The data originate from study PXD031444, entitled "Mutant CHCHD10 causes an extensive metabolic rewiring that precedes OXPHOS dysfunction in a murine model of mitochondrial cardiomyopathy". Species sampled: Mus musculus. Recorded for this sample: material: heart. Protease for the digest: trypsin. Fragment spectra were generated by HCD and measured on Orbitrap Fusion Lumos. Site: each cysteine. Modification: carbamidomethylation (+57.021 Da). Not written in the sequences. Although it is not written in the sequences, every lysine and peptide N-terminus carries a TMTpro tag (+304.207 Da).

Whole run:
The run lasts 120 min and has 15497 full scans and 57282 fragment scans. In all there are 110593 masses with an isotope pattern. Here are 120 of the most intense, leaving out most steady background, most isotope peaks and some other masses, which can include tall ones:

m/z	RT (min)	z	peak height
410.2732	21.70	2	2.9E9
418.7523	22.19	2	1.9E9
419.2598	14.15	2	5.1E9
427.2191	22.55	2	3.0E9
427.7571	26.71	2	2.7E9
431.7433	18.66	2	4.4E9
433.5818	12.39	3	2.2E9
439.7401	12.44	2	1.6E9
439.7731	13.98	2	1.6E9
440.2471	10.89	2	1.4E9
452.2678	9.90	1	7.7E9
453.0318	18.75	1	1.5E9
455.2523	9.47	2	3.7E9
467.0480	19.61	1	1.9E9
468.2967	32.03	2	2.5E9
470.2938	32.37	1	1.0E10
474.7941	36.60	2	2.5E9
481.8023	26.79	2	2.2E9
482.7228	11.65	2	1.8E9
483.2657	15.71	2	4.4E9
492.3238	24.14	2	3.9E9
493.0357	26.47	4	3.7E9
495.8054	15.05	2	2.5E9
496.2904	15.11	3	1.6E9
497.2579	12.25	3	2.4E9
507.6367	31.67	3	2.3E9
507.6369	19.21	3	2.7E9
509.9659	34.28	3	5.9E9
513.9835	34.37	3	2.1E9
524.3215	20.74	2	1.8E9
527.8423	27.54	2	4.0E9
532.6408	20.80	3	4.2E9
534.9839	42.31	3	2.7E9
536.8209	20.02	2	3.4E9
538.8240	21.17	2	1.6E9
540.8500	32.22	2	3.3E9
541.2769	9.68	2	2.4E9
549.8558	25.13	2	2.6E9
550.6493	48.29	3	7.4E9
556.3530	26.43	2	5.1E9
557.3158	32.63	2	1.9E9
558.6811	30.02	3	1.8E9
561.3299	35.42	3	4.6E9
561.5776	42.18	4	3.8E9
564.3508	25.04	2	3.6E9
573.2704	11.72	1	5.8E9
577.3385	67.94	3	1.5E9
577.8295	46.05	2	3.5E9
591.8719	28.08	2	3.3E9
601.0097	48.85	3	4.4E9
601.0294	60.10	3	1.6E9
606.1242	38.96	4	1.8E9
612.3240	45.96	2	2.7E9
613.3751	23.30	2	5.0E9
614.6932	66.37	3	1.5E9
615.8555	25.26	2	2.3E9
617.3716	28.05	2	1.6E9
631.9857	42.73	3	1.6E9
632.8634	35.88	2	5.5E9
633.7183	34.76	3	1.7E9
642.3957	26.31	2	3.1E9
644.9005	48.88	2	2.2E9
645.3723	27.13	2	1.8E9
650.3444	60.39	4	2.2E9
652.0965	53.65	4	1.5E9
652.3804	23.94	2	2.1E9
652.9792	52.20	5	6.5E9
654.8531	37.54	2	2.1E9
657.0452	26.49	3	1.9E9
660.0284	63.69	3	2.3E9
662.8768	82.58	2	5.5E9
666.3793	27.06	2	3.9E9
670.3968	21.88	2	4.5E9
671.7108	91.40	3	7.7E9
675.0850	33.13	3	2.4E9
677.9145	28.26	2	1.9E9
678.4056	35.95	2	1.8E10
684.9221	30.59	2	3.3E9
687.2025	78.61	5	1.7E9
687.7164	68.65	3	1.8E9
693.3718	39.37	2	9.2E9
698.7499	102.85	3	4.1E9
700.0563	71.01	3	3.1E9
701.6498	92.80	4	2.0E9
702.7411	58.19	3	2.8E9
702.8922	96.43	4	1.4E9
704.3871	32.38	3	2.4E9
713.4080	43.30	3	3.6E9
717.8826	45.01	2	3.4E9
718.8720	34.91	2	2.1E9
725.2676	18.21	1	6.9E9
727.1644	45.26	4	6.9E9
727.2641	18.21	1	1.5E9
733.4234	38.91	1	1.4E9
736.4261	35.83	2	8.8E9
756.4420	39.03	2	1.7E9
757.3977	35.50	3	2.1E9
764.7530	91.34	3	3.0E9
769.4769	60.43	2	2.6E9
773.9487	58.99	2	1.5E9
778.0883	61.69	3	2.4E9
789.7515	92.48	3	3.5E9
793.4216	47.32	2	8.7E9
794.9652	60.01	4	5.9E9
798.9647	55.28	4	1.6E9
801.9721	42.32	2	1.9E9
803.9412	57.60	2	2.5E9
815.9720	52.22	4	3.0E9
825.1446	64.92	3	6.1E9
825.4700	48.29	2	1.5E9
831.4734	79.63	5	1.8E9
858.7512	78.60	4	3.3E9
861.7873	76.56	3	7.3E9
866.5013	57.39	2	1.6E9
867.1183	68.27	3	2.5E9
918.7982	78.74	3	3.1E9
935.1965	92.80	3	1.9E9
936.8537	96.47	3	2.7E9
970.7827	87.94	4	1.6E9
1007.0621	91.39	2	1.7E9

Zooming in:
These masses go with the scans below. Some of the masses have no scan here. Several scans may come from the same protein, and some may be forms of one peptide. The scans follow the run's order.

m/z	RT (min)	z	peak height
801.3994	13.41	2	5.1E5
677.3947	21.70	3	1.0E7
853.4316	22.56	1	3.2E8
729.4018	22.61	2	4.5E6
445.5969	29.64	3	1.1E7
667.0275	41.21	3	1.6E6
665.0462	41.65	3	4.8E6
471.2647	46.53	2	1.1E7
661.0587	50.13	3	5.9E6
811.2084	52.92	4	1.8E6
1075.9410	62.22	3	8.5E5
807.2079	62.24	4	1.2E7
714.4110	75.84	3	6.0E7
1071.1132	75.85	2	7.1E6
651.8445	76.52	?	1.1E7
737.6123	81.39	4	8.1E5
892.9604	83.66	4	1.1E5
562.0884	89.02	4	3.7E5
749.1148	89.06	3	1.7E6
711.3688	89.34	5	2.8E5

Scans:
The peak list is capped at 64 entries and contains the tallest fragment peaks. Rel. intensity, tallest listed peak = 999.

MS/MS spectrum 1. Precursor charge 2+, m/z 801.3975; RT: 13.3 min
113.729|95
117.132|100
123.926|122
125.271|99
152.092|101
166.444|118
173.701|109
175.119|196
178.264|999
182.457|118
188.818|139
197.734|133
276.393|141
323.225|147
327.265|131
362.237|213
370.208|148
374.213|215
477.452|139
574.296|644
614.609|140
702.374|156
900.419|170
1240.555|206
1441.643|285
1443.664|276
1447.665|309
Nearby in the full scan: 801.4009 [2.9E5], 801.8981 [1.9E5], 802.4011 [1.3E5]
Best hit: GPGGENPDAEAQR
Certainty: probable, 85%
Could also be: other [unlikely, 15%]
From: Proline rich basic protein 1 (Prob1, A0A087WR45)
Assignments:
  175.12 y1
  374.21 y3
  574.30 y5
  900.42 y8
  1240.56 y12
  362.24 b1
  702.37 b5

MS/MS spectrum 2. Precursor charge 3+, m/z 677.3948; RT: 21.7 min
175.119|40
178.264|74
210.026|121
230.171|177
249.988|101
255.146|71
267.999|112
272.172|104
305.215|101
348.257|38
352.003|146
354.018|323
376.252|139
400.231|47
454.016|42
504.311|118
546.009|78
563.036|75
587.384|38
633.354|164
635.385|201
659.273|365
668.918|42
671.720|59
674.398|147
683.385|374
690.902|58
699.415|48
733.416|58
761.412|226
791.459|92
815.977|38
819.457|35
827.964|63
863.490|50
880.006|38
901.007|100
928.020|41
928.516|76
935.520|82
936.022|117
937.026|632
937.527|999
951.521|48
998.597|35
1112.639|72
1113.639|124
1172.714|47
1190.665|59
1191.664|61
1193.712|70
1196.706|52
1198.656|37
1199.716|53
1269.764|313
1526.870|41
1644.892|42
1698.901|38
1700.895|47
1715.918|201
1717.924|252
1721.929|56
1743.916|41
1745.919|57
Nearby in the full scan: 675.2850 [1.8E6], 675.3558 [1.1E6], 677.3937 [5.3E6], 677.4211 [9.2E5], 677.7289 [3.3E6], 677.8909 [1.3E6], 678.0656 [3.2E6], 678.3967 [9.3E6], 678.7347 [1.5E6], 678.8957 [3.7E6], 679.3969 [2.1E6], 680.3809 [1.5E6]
Best hit: AQEQPGKPSVQPR
Certainty: confident, 99%
From: Tenascin XB (Tnxb, A0A5F8MPH8)
Assignments:
  175.12 y1
  272.17 y2
  400.23 y3
  683.39 y6
  1172.71 y8
  1269.76 y9
  635.39 y9^2+
  699.42 y10^2+
  1526.87 y11
  827.96 y12^2+
  376.25 b1
  504.31 b2
  633.35 b3
  761.41 b4
  674.40 b7^2+
  815.98 b10^2+
  880.01 b11^2+
  255.15 y2-NH3
  690.90 y10-NH3^2+
  819.46 y12-NH3^2+
  348.26 a1
  733.42 a4
  671.72 precursor-NH3^3+
  587.38 internal-PGK
  305.22 whole tag

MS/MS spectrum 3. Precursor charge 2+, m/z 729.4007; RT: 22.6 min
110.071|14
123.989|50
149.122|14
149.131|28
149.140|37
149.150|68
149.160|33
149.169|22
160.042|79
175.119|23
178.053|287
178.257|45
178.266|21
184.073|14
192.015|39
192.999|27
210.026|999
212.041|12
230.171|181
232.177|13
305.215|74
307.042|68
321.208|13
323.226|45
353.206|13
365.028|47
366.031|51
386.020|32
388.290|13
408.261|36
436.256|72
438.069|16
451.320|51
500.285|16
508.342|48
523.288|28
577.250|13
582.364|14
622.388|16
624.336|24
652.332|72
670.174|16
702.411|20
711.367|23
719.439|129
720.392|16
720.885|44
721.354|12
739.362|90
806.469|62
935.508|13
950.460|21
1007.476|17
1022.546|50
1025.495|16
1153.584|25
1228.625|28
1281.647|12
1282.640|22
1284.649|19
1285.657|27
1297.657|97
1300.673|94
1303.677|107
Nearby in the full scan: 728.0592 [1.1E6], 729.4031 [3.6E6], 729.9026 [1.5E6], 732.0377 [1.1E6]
Best hit: MSESPNGK
Certainty: confident, 99%
From: Lipid droplet-associated hydrolase (Ldah, Q8BVA5)
Assignments:
  451.32 y1
  508.34 y2
  622.39 y3
  719.44 y4
  806.47 y5
  935.51 y6
  1022.55 y7
  436.26 b1
  523.29 b2
  652.33 b3
  739.36 b4
  950.46 b6
  1007.48 b7
  702.41 y4-NH3
  721.35 b4-H2O
  408.26 a1
  624.34 a3
  711.37 a4
  720.39 precursor-H2O^2+
  720.89 precursor-NH3^2+
  305.22 whole tag

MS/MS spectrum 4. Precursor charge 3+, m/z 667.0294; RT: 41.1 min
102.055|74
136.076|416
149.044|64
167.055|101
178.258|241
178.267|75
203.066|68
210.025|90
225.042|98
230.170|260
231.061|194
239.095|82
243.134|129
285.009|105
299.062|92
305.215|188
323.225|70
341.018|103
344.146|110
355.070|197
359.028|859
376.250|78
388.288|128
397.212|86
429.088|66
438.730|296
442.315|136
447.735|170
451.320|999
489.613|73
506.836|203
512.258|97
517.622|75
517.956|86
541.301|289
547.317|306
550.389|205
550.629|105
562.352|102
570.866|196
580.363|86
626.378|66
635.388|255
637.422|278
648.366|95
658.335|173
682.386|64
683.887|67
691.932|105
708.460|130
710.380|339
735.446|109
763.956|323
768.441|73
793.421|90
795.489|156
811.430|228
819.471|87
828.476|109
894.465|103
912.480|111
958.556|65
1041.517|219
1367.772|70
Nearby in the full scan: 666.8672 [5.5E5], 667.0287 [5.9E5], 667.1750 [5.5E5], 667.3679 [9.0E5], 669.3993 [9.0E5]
Best hit: ANGYTTEYSASVK
Certainty: confident, 99%
From: Igh protein (Igh, I6L985)
Assignments:
  451.32 y1
  550.39 y2
  637.42 y3
  708.46 y4
  795.49 y5
  958.56 y6
  376.25 b1
  547.32 b3
  710.38 b4
  811.43 b5
  912.48 b6
  1041.52 b7
  793.42 b5-H2O
  894.47 b6-H2O
  682.39 a4
  102.06 imm E
  136.08 imm Y
  305.22 whole tag

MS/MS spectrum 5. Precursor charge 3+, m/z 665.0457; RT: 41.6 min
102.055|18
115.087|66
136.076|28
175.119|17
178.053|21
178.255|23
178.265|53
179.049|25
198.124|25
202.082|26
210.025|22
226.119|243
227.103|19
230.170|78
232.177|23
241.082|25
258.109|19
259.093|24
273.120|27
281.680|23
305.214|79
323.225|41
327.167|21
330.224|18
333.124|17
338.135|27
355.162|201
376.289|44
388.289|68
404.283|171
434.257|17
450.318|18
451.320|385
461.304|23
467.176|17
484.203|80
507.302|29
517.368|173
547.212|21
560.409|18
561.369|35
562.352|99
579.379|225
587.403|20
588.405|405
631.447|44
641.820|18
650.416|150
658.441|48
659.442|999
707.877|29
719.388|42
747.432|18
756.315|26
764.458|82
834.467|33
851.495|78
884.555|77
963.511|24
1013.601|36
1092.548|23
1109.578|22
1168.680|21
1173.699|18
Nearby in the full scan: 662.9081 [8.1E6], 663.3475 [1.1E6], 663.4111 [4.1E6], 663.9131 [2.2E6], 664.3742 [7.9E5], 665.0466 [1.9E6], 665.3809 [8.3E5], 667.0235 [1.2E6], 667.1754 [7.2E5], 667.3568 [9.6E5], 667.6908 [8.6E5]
Best hit: VLAAPQEESNAQK
Certainty: confident, 99%
From: Lipid droplet-associated hydrolase (Ldah, Q8BVA5)
Assignments:
  451.32 y1
  579.38 y2
  650.42 y3
  764.46 y4
  851.50 y5
  1109.58 y7
  404.28 b1
  517.37 b2
  588.41 b3
  659.44 b4
  884.56 b6
  1013.60 b7
  561.37 y2-H2O
  562.35 y2-NH3
  281.68 y2-NH3^2+
  747.43 y4-NH3
  834.47 y5-NH3
  963.51 y6-NH3
  1092.55 y7-NH3
  376.29 a1
  560.41 a3
  631.45 a4
  198.12 internal-PQ-CO
  202.08 internal-SN
  226.12 internal-PQ
  241.08 internal-EE-H2O
  258.11 internal-QE
  259.09 internal-EE
  273.12 internal-SNA
  355.16 internal-PQE
  484.20 internal-PQEE
  102.06 imm E
  305.21 whole tag

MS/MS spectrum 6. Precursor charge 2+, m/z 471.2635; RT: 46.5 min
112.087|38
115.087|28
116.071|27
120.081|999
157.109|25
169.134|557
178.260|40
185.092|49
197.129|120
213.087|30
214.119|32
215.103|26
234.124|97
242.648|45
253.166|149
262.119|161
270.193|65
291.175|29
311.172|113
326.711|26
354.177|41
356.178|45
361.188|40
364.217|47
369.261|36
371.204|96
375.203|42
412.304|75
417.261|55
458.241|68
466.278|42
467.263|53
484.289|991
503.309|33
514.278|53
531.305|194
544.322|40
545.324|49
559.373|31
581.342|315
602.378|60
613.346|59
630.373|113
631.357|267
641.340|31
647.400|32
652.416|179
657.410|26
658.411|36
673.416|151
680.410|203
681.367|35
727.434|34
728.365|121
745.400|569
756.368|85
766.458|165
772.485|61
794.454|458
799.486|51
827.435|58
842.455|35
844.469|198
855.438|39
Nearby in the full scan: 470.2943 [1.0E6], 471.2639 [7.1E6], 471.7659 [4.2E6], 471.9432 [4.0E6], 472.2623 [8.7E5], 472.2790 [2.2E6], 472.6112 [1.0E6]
Best hit: no peptide assigned

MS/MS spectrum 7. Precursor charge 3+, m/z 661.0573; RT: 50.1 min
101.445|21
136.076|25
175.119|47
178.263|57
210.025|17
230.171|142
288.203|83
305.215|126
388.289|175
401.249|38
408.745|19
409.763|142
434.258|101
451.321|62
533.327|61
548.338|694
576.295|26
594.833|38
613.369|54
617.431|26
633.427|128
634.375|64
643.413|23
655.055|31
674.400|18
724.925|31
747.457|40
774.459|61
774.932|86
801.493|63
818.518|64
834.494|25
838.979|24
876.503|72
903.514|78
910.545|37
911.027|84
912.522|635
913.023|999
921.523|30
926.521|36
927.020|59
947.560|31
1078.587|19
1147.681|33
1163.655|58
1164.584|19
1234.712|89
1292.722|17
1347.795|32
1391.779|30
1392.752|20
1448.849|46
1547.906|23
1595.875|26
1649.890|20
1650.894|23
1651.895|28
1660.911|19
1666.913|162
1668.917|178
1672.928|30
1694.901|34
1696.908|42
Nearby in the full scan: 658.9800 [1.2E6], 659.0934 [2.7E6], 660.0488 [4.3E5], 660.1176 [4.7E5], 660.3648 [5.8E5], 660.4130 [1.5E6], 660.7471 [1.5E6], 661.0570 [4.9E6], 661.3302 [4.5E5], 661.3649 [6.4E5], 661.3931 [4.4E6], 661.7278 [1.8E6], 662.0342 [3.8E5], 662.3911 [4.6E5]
Best hit: EVTISSLEPNRK
Certainty: confident, 99%
From: Tenascin XB (Tnxb, A0A5F8MPH8)
Assignments:
  451.32 y1
  818.52 y4
  409.76 y4^2+
  947.56 y5
  1147.68 y7
  1234.71 y8
  1347.80 y9
  674.40 y9^2+
  1448.85 y10
  724.93 y10^2+
  1547.91 y11
  774.46 y11^2+
  434.26 b1
  533.33 b2
  634.38 b3
  747.46 b4
  834.49 b5
  921.52 b6
  1163.66 b8
  801.49 y4-NH3
  401.25 y4-NH3^2+
  903.51 b6-H2O
  655.06 precursor-H2O^3+
  305.22 whole tag

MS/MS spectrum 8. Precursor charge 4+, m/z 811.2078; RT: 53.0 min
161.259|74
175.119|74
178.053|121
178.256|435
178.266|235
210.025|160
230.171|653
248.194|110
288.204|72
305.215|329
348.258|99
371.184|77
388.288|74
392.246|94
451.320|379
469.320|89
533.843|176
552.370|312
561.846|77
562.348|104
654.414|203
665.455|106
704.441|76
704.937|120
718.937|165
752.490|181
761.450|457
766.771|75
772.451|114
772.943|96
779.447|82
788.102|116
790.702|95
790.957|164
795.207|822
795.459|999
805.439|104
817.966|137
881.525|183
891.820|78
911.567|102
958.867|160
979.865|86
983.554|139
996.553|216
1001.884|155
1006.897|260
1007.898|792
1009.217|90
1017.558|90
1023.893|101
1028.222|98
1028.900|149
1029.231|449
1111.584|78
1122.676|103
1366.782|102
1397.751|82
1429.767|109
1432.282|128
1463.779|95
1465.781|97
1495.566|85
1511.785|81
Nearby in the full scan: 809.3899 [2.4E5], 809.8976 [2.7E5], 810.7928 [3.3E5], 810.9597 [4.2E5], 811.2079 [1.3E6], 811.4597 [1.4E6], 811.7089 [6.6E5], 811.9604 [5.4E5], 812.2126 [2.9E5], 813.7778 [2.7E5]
Best hit: SLKELQEM(+15.99)DKDDESLTK
Certainty: confident, 99%
From: Rho GDP-dissociation inhibitor 2 (Arhgdib, Q61599)
Assignments:
  451.32 y1
  552.37 y2
  665.46 y3
  752.49 y4
  881.53 y5
  996.55 y6
  1111.58 y7
  772.45 y8^2+
  392.25 b1
  469.32 b3^2+
  533.84 b4^2+
  654.41 b6^2+
  718.94 b7^2+
  795.21 precursor-CH4SO^4+
  305.22 whole tag
  795.46 precursor-CH4SO^4+ isotope

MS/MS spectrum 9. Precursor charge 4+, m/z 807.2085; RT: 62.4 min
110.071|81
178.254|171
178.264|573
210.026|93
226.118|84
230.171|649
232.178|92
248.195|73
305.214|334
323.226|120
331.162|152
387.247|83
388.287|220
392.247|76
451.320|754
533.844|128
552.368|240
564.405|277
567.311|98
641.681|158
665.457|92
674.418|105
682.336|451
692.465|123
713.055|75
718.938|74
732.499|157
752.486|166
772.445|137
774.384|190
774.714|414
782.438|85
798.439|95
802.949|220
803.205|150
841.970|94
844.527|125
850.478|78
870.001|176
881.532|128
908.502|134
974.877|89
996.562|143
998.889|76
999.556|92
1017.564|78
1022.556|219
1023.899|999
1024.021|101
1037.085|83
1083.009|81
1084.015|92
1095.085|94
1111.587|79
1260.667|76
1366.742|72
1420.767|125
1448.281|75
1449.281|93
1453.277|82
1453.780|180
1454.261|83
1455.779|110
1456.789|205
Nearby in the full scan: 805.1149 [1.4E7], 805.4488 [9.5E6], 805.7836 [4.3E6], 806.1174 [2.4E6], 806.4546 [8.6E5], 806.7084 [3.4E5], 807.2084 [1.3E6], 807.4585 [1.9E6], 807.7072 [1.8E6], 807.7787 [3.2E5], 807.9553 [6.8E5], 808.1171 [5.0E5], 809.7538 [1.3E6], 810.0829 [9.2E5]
Against scan 8, this peptide measures about 16.00 Da lighter. Shared peaks include scan 8's y1, y2, y3, y4, y5, y6, y7 and y8^2+.
Best hit: SLKELQEMDKDDESLTK
Certainty: confident, 99%
From: Rho GDP-dissociation inhibitor 2 (Arhgdib, Q61599)
Assignments:
  451.32 y1
  552.37 y2
  665.46 y3
  752.49 y4
  881.53 y5
  996.56 y6
  1111.59 y7
  772.45 y8^2+
  1024.02 y12^2+
  392.25 b1
  533.84 b4^2+
  718.94 b7^2+
  841.97 b9^2+
  782.44 b12^3+
  802.95 precursor-NH3^4+
  305.21 whole tag
  803.21 precursor-NH3^4+ isotope

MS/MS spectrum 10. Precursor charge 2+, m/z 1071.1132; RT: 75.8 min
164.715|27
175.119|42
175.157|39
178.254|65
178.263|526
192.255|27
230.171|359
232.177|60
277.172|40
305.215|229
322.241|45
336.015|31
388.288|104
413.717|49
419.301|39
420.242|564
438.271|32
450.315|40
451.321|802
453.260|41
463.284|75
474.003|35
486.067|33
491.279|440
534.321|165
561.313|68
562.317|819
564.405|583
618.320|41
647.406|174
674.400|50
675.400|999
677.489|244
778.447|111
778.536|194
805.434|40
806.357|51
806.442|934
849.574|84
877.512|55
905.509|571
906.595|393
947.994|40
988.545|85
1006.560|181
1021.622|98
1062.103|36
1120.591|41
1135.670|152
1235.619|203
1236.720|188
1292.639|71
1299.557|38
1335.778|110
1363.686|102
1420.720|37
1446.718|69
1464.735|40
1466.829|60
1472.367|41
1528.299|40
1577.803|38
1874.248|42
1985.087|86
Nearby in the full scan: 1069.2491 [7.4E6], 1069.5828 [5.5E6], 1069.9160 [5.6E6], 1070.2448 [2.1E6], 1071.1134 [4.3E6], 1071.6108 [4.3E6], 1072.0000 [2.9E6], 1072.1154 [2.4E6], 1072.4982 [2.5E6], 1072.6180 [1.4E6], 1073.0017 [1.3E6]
Best hit: DAALMVTNDGATILK
Certainty: confident, 99%
From: T-complex protein 1 subunit beta (Cct2, P80314)
Assignments:
  451.32 y1
  564.41 y2
  677.49 y3
  778.54 y4
  849.57 y5
  906.60 y6
  1021.62 y7
  1135.67 y8
  1236.72 y9
  1335.78 y10
  1466.83 y11
  420.24 b1
  491.28 b2
  562.32 b3
  675.40 b4
  806.44 b5
  905.51 b6
  1006.56 b7
  1120.59 b8
  1235.62 b9
  1292.64 b10
  1363.69 b11
  1464.74 b12
  988.55 b7-H2O
  1446.72 b12-H2O
  463.28 a2
  534.32 a3
  647.41 a4
  778.45 a5
  877.51 a6
  1062.10 precursor-H2O^2+
  305.22 whole tag

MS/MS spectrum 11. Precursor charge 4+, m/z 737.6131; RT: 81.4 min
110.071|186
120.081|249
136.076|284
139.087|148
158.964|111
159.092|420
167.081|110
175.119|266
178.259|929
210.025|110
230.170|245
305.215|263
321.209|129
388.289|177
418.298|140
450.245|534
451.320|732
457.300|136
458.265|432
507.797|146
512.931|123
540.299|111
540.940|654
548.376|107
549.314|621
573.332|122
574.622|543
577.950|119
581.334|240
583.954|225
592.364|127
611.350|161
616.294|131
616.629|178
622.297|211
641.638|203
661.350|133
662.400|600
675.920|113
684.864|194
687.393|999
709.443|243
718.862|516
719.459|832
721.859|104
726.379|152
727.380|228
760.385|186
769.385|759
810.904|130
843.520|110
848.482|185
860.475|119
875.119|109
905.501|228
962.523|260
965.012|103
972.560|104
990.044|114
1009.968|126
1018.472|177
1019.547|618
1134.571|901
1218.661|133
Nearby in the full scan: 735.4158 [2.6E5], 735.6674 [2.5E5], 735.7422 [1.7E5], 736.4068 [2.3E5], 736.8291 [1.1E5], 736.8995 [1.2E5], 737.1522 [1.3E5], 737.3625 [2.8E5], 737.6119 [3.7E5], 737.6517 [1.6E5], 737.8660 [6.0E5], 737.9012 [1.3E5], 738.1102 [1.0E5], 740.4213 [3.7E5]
Best hit: ERPLDVFCDM(+15.99)ETDGGGWLVFQR
Certainty: probable, 90%
From: Tenascin XB (Tnxb, A0A5F8MPH8)
Assignments:
  175.12 y1
  450.25 y3
  549.31 y4
  662.40 y5
  848.48 y6
  905.50 y7
  962.52 y8
  1019.55 y9
  1134.57 y10
  458.27 b5^2+
  507.80 b6^2+
  581.33 b7^2+
  661.35 b8^2+
  718.86 b9^2+
  573.33 b2-NH3
  120.08 imm F
  159.09 imm W
  305.22 whole tag

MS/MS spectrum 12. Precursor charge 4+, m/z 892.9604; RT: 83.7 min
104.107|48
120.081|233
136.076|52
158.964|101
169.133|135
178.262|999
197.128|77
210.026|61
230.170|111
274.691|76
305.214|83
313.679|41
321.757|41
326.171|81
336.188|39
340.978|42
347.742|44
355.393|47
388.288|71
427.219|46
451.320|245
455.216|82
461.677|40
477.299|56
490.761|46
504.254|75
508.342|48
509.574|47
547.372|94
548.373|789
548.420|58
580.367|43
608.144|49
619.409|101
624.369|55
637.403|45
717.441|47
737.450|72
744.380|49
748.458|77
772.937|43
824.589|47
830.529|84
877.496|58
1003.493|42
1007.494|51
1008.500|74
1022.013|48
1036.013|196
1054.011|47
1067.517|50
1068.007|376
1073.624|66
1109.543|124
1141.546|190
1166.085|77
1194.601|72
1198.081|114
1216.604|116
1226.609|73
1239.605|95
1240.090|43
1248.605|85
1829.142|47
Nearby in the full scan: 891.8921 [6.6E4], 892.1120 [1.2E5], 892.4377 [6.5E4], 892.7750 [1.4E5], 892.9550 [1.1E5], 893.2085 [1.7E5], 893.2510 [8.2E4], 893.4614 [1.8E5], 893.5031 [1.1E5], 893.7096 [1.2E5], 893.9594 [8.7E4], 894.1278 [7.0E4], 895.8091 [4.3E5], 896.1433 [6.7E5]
Best hit: ATFM(+15.99)VGSYGPRPEEYEFLTPVEEAPK
Certainty: confident, 99%
From: Rho GDP-dissociation inhibitor 2 (Arhgdib, Q61599)
Assignments:
  451.32 y1
  548.37 y2
  274.69 y2^2+
  619.41 y3
  748.46 y4
  877.50 y5
  1073.62 y7
  477.30 b2
  624.37 b3
  744.38 b11^2+
  1003.49 b15^2+
  1068.01 b16^2+
  1141.55 b17^2+
  1198.08 b18^2+
  1248.61 b19^2+
  1216.60 b9-H2O
  1239.61 b19-H2O^2+
  1240.09 b19-NH3^2+
  169.13 internal-PV-CO
  197.13 internal-PV
  326.17 internal-PVE
  427.22 internal-TPVE
  455.22 internal-PVEE
  120.08 imm F
  136.08 imm Y
  305.21 whole tag

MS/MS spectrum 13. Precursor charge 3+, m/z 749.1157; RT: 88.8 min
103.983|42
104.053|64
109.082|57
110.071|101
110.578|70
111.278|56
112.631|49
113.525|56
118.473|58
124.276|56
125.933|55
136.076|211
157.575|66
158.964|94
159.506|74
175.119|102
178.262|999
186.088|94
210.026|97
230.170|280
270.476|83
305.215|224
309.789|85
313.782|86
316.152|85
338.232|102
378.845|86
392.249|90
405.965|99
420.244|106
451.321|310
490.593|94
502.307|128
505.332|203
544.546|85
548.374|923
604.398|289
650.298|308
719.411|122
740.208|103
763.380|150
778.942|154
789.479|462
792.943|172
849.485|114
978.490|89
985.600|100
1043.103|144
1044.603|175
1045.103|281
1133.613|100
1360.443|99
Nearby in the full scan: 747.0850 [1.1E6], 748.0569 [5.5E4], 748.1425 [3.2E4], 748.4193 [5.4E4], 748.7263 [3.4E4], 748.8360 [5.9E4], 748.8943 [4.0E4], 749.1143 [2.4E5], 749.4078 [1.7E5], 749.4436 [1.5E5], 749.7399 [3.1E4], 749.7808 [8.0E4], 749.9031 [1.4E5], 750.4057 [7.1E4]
Best hit: DDDIIKEFLPK
Certainty: confident, 99%
From: Lipid droplet-associated hydrolase (Ldah, Q8BVA5)
Assignments:
  451.32 y1
  548.37 y2
  420.24 b1
  650.30 b3
  763.38 b4
  719.41 b7^2+
  792.94 b8^2+
  849.49 b9^2+
  392.25 a1
  305.22 whole tag

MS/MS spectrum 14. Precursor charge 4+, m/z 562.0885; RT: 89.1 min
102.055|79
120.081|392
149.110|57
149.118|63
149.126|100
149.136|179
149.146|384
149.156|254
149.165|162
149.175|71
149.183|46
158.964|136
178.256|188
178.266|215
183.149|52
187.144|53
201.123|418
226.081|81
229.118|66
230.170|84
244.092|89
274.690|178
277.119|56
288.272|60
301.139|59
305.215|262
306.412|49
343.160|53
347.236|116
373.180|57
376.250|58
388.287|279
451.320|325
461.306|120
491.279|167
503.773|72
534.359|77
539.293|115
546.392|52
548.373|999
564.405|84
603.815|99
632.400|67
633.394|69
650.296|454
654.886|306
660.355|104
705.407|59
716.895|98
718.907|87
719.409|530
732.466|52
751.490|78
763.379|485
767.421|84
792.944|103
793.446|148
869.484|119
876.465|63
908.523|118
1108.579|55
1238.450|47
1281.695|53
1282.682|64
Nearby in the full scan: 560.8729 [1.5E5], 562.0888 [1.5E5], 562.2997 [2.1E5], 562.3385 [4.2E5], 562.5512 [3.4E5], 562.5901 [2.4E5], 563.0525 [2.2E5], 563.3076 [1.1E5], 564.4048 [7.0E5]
Same neutral mass as scan 13, at another charge and at about the same time. Recurring here: scan 13's b3, b4, b7^2+, b8^2+, y1 and y2.
Best hit: DDDIIKEFLPK
Certainty: confident, 99%
From: Lipid droplet-associated hydrolase (Ldah, Q8BVA5)
Assignments:
  451.32 y1
  548.37 y2
  274.69 y2^2+
  650.30 b3
  763.38 b4
  876.47 b5
  654.89 b6^2+
  719.41 b7^2+
  792.94 b8^2+
  102.06 imm E
  120.08 imm F
  305.22 whole tag
  793.45 b8^2+ isotope

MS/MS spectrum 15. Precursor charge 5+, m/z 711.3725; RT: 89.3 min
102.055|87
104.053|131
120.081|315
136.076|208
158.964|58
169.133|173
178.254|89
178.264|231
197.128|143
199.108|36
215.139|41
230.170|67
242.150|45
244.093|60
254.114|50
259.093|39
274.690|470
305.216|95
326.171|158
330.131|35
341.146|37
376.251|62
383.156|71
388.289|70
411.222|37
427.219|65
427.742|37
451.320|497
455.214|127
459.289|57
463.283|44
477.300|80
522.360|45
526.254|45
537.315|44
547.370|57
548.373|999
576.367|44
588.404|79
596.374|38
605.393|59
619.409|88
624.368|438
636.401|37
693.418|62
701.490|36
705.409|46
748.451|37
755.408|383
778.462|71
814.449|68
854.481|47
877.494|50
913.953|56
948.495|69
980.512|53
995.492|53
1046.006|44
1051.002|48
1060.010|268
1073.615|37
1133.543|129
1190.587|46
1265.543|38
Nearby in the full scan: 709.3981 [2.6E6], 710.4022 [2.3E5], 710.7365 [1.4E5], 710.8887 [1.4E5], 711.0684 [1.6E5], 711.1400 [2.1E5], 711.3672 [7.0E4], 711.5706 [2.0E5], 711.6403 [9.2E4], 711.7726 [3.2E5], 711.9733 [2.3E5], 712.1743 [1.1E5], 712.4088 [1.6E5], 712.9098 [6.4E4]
Compared with scan 12, this peptide measures about 15.99 Da lighter. The peaks in common include that scan's b3, y1, y2, y2^2+, y3, y4, y5 and y7. Moved by the same mass, divided by the ion's charge: that scan's b15^2+ to 995.49, b16^2+ to 1060.01, b17^2+ to 1133.54.
Best hit: ATFMVGSYGPRPEEYEFLTPVEEAPK
Certainty: confident, 99%
From: Rho GDP-dissociation inhibitor 2 (Arhgdib, Q61599)
Assignments:
  451.32 y1
  548.37 y2
  274.69 y2^2+
  619.41 y3
  748.45 y4
  877.49 y5
  1073.62 y7
  537.32 y7^2+
  376.25 b1
  477.30 b2
  624.37 b3
  755.41 b4
  854.48 b5
  913.95 b14^2+
  995.49 b15^2+
  1060.01 b16^2+
  1133.54 b17^2+
  459.29 b2-H2O
  980.51 b7-H2O
  1051.00 b16-H2O^2+
  596.37 a3
  169.13 internal-PV-CO
  197.13 internal-PV
  199.11 internal-TP
  215.14 internal-LT
  259.09 internal-EE
  326.17 internal-PVE
  330.13 internal-EEA
  427.22 internal-TPVE
  455.21 internal-PVEE
  526.25 internal-PVEEA
  102.06 imm E
  104.05 imm M
  120.08 imm F
  136.08 imm Y
  305.22 whole tag

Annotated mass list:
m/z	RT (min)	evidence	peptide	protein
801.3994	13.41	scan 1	GPGGENPDAEAQR	Prob1
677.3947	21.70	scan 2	AQEQPGKPSVQPR	Tnxb
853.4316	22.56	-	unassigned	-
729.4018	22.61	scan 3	MSESPNGK	Ldah
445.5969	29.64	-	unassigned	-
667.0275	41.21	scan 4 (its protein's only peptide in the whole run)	ANGYTTEYSASVK	Igh (rests on one peptide)
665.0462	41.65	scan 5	VLAAPQEESNAQK	Ldah
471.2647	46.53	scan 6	unassigned	-
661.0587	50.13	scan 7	EVTISSLEPNRK	Tnxb
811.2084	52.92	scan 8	SLKELQEM(+15.99)DKDDESLTK	Arhgdib
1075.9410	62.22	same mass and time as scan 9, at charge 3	SLKELQEMDKDDESLTK	Arhgdib
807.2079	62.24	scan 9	SLKELQEMDKDDESLTK	Arhgdib
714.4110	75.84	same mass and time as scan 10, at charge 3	DAALMVTNDGATILK	Cct2
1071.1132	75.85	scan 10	DAALMVTNDGATILK	Cct2
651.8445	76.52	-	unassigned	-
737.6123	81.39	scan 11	ERPLDVFCDM(+15.99)ETDGGGWLVFQR	Tnxb
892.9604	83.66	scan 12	ATFM(+15.99)VGSYGPRPEEYEFLTPVEEAPK	Arhgdib
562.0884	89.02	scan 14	DDDIIKEFLPK	Ldah
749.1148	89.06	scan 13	DDDIIKEFLPK	Ldah
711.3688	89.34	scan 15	ATFMVGSYGPRPEEYEFLTPVEEAPK	Arhgdib

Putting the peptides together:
- Scans 2, 7 and 11: 3 peptides of Tenascin XB (Tnxb, A0A5F8MPH8). These scans cover residues 1281-1293, 3523-3534 and 4165-4186 of its 4356 residues.
- Scans 3, 5, 13 and 14: 3 peptides of Lipid droplet-associated hydrolase (Ldah, Q8BVA5). These scans cover residues 94-106, 171-178 and 253-263 of its 326 residues.
- Scans 8, 9, 12 and 15: 2 peptides of Rho GDP-dissociation inhibitor 2 (Arhgdib, Q61599). These scans cover residues 30-46 and 138-163 of its 200 residues.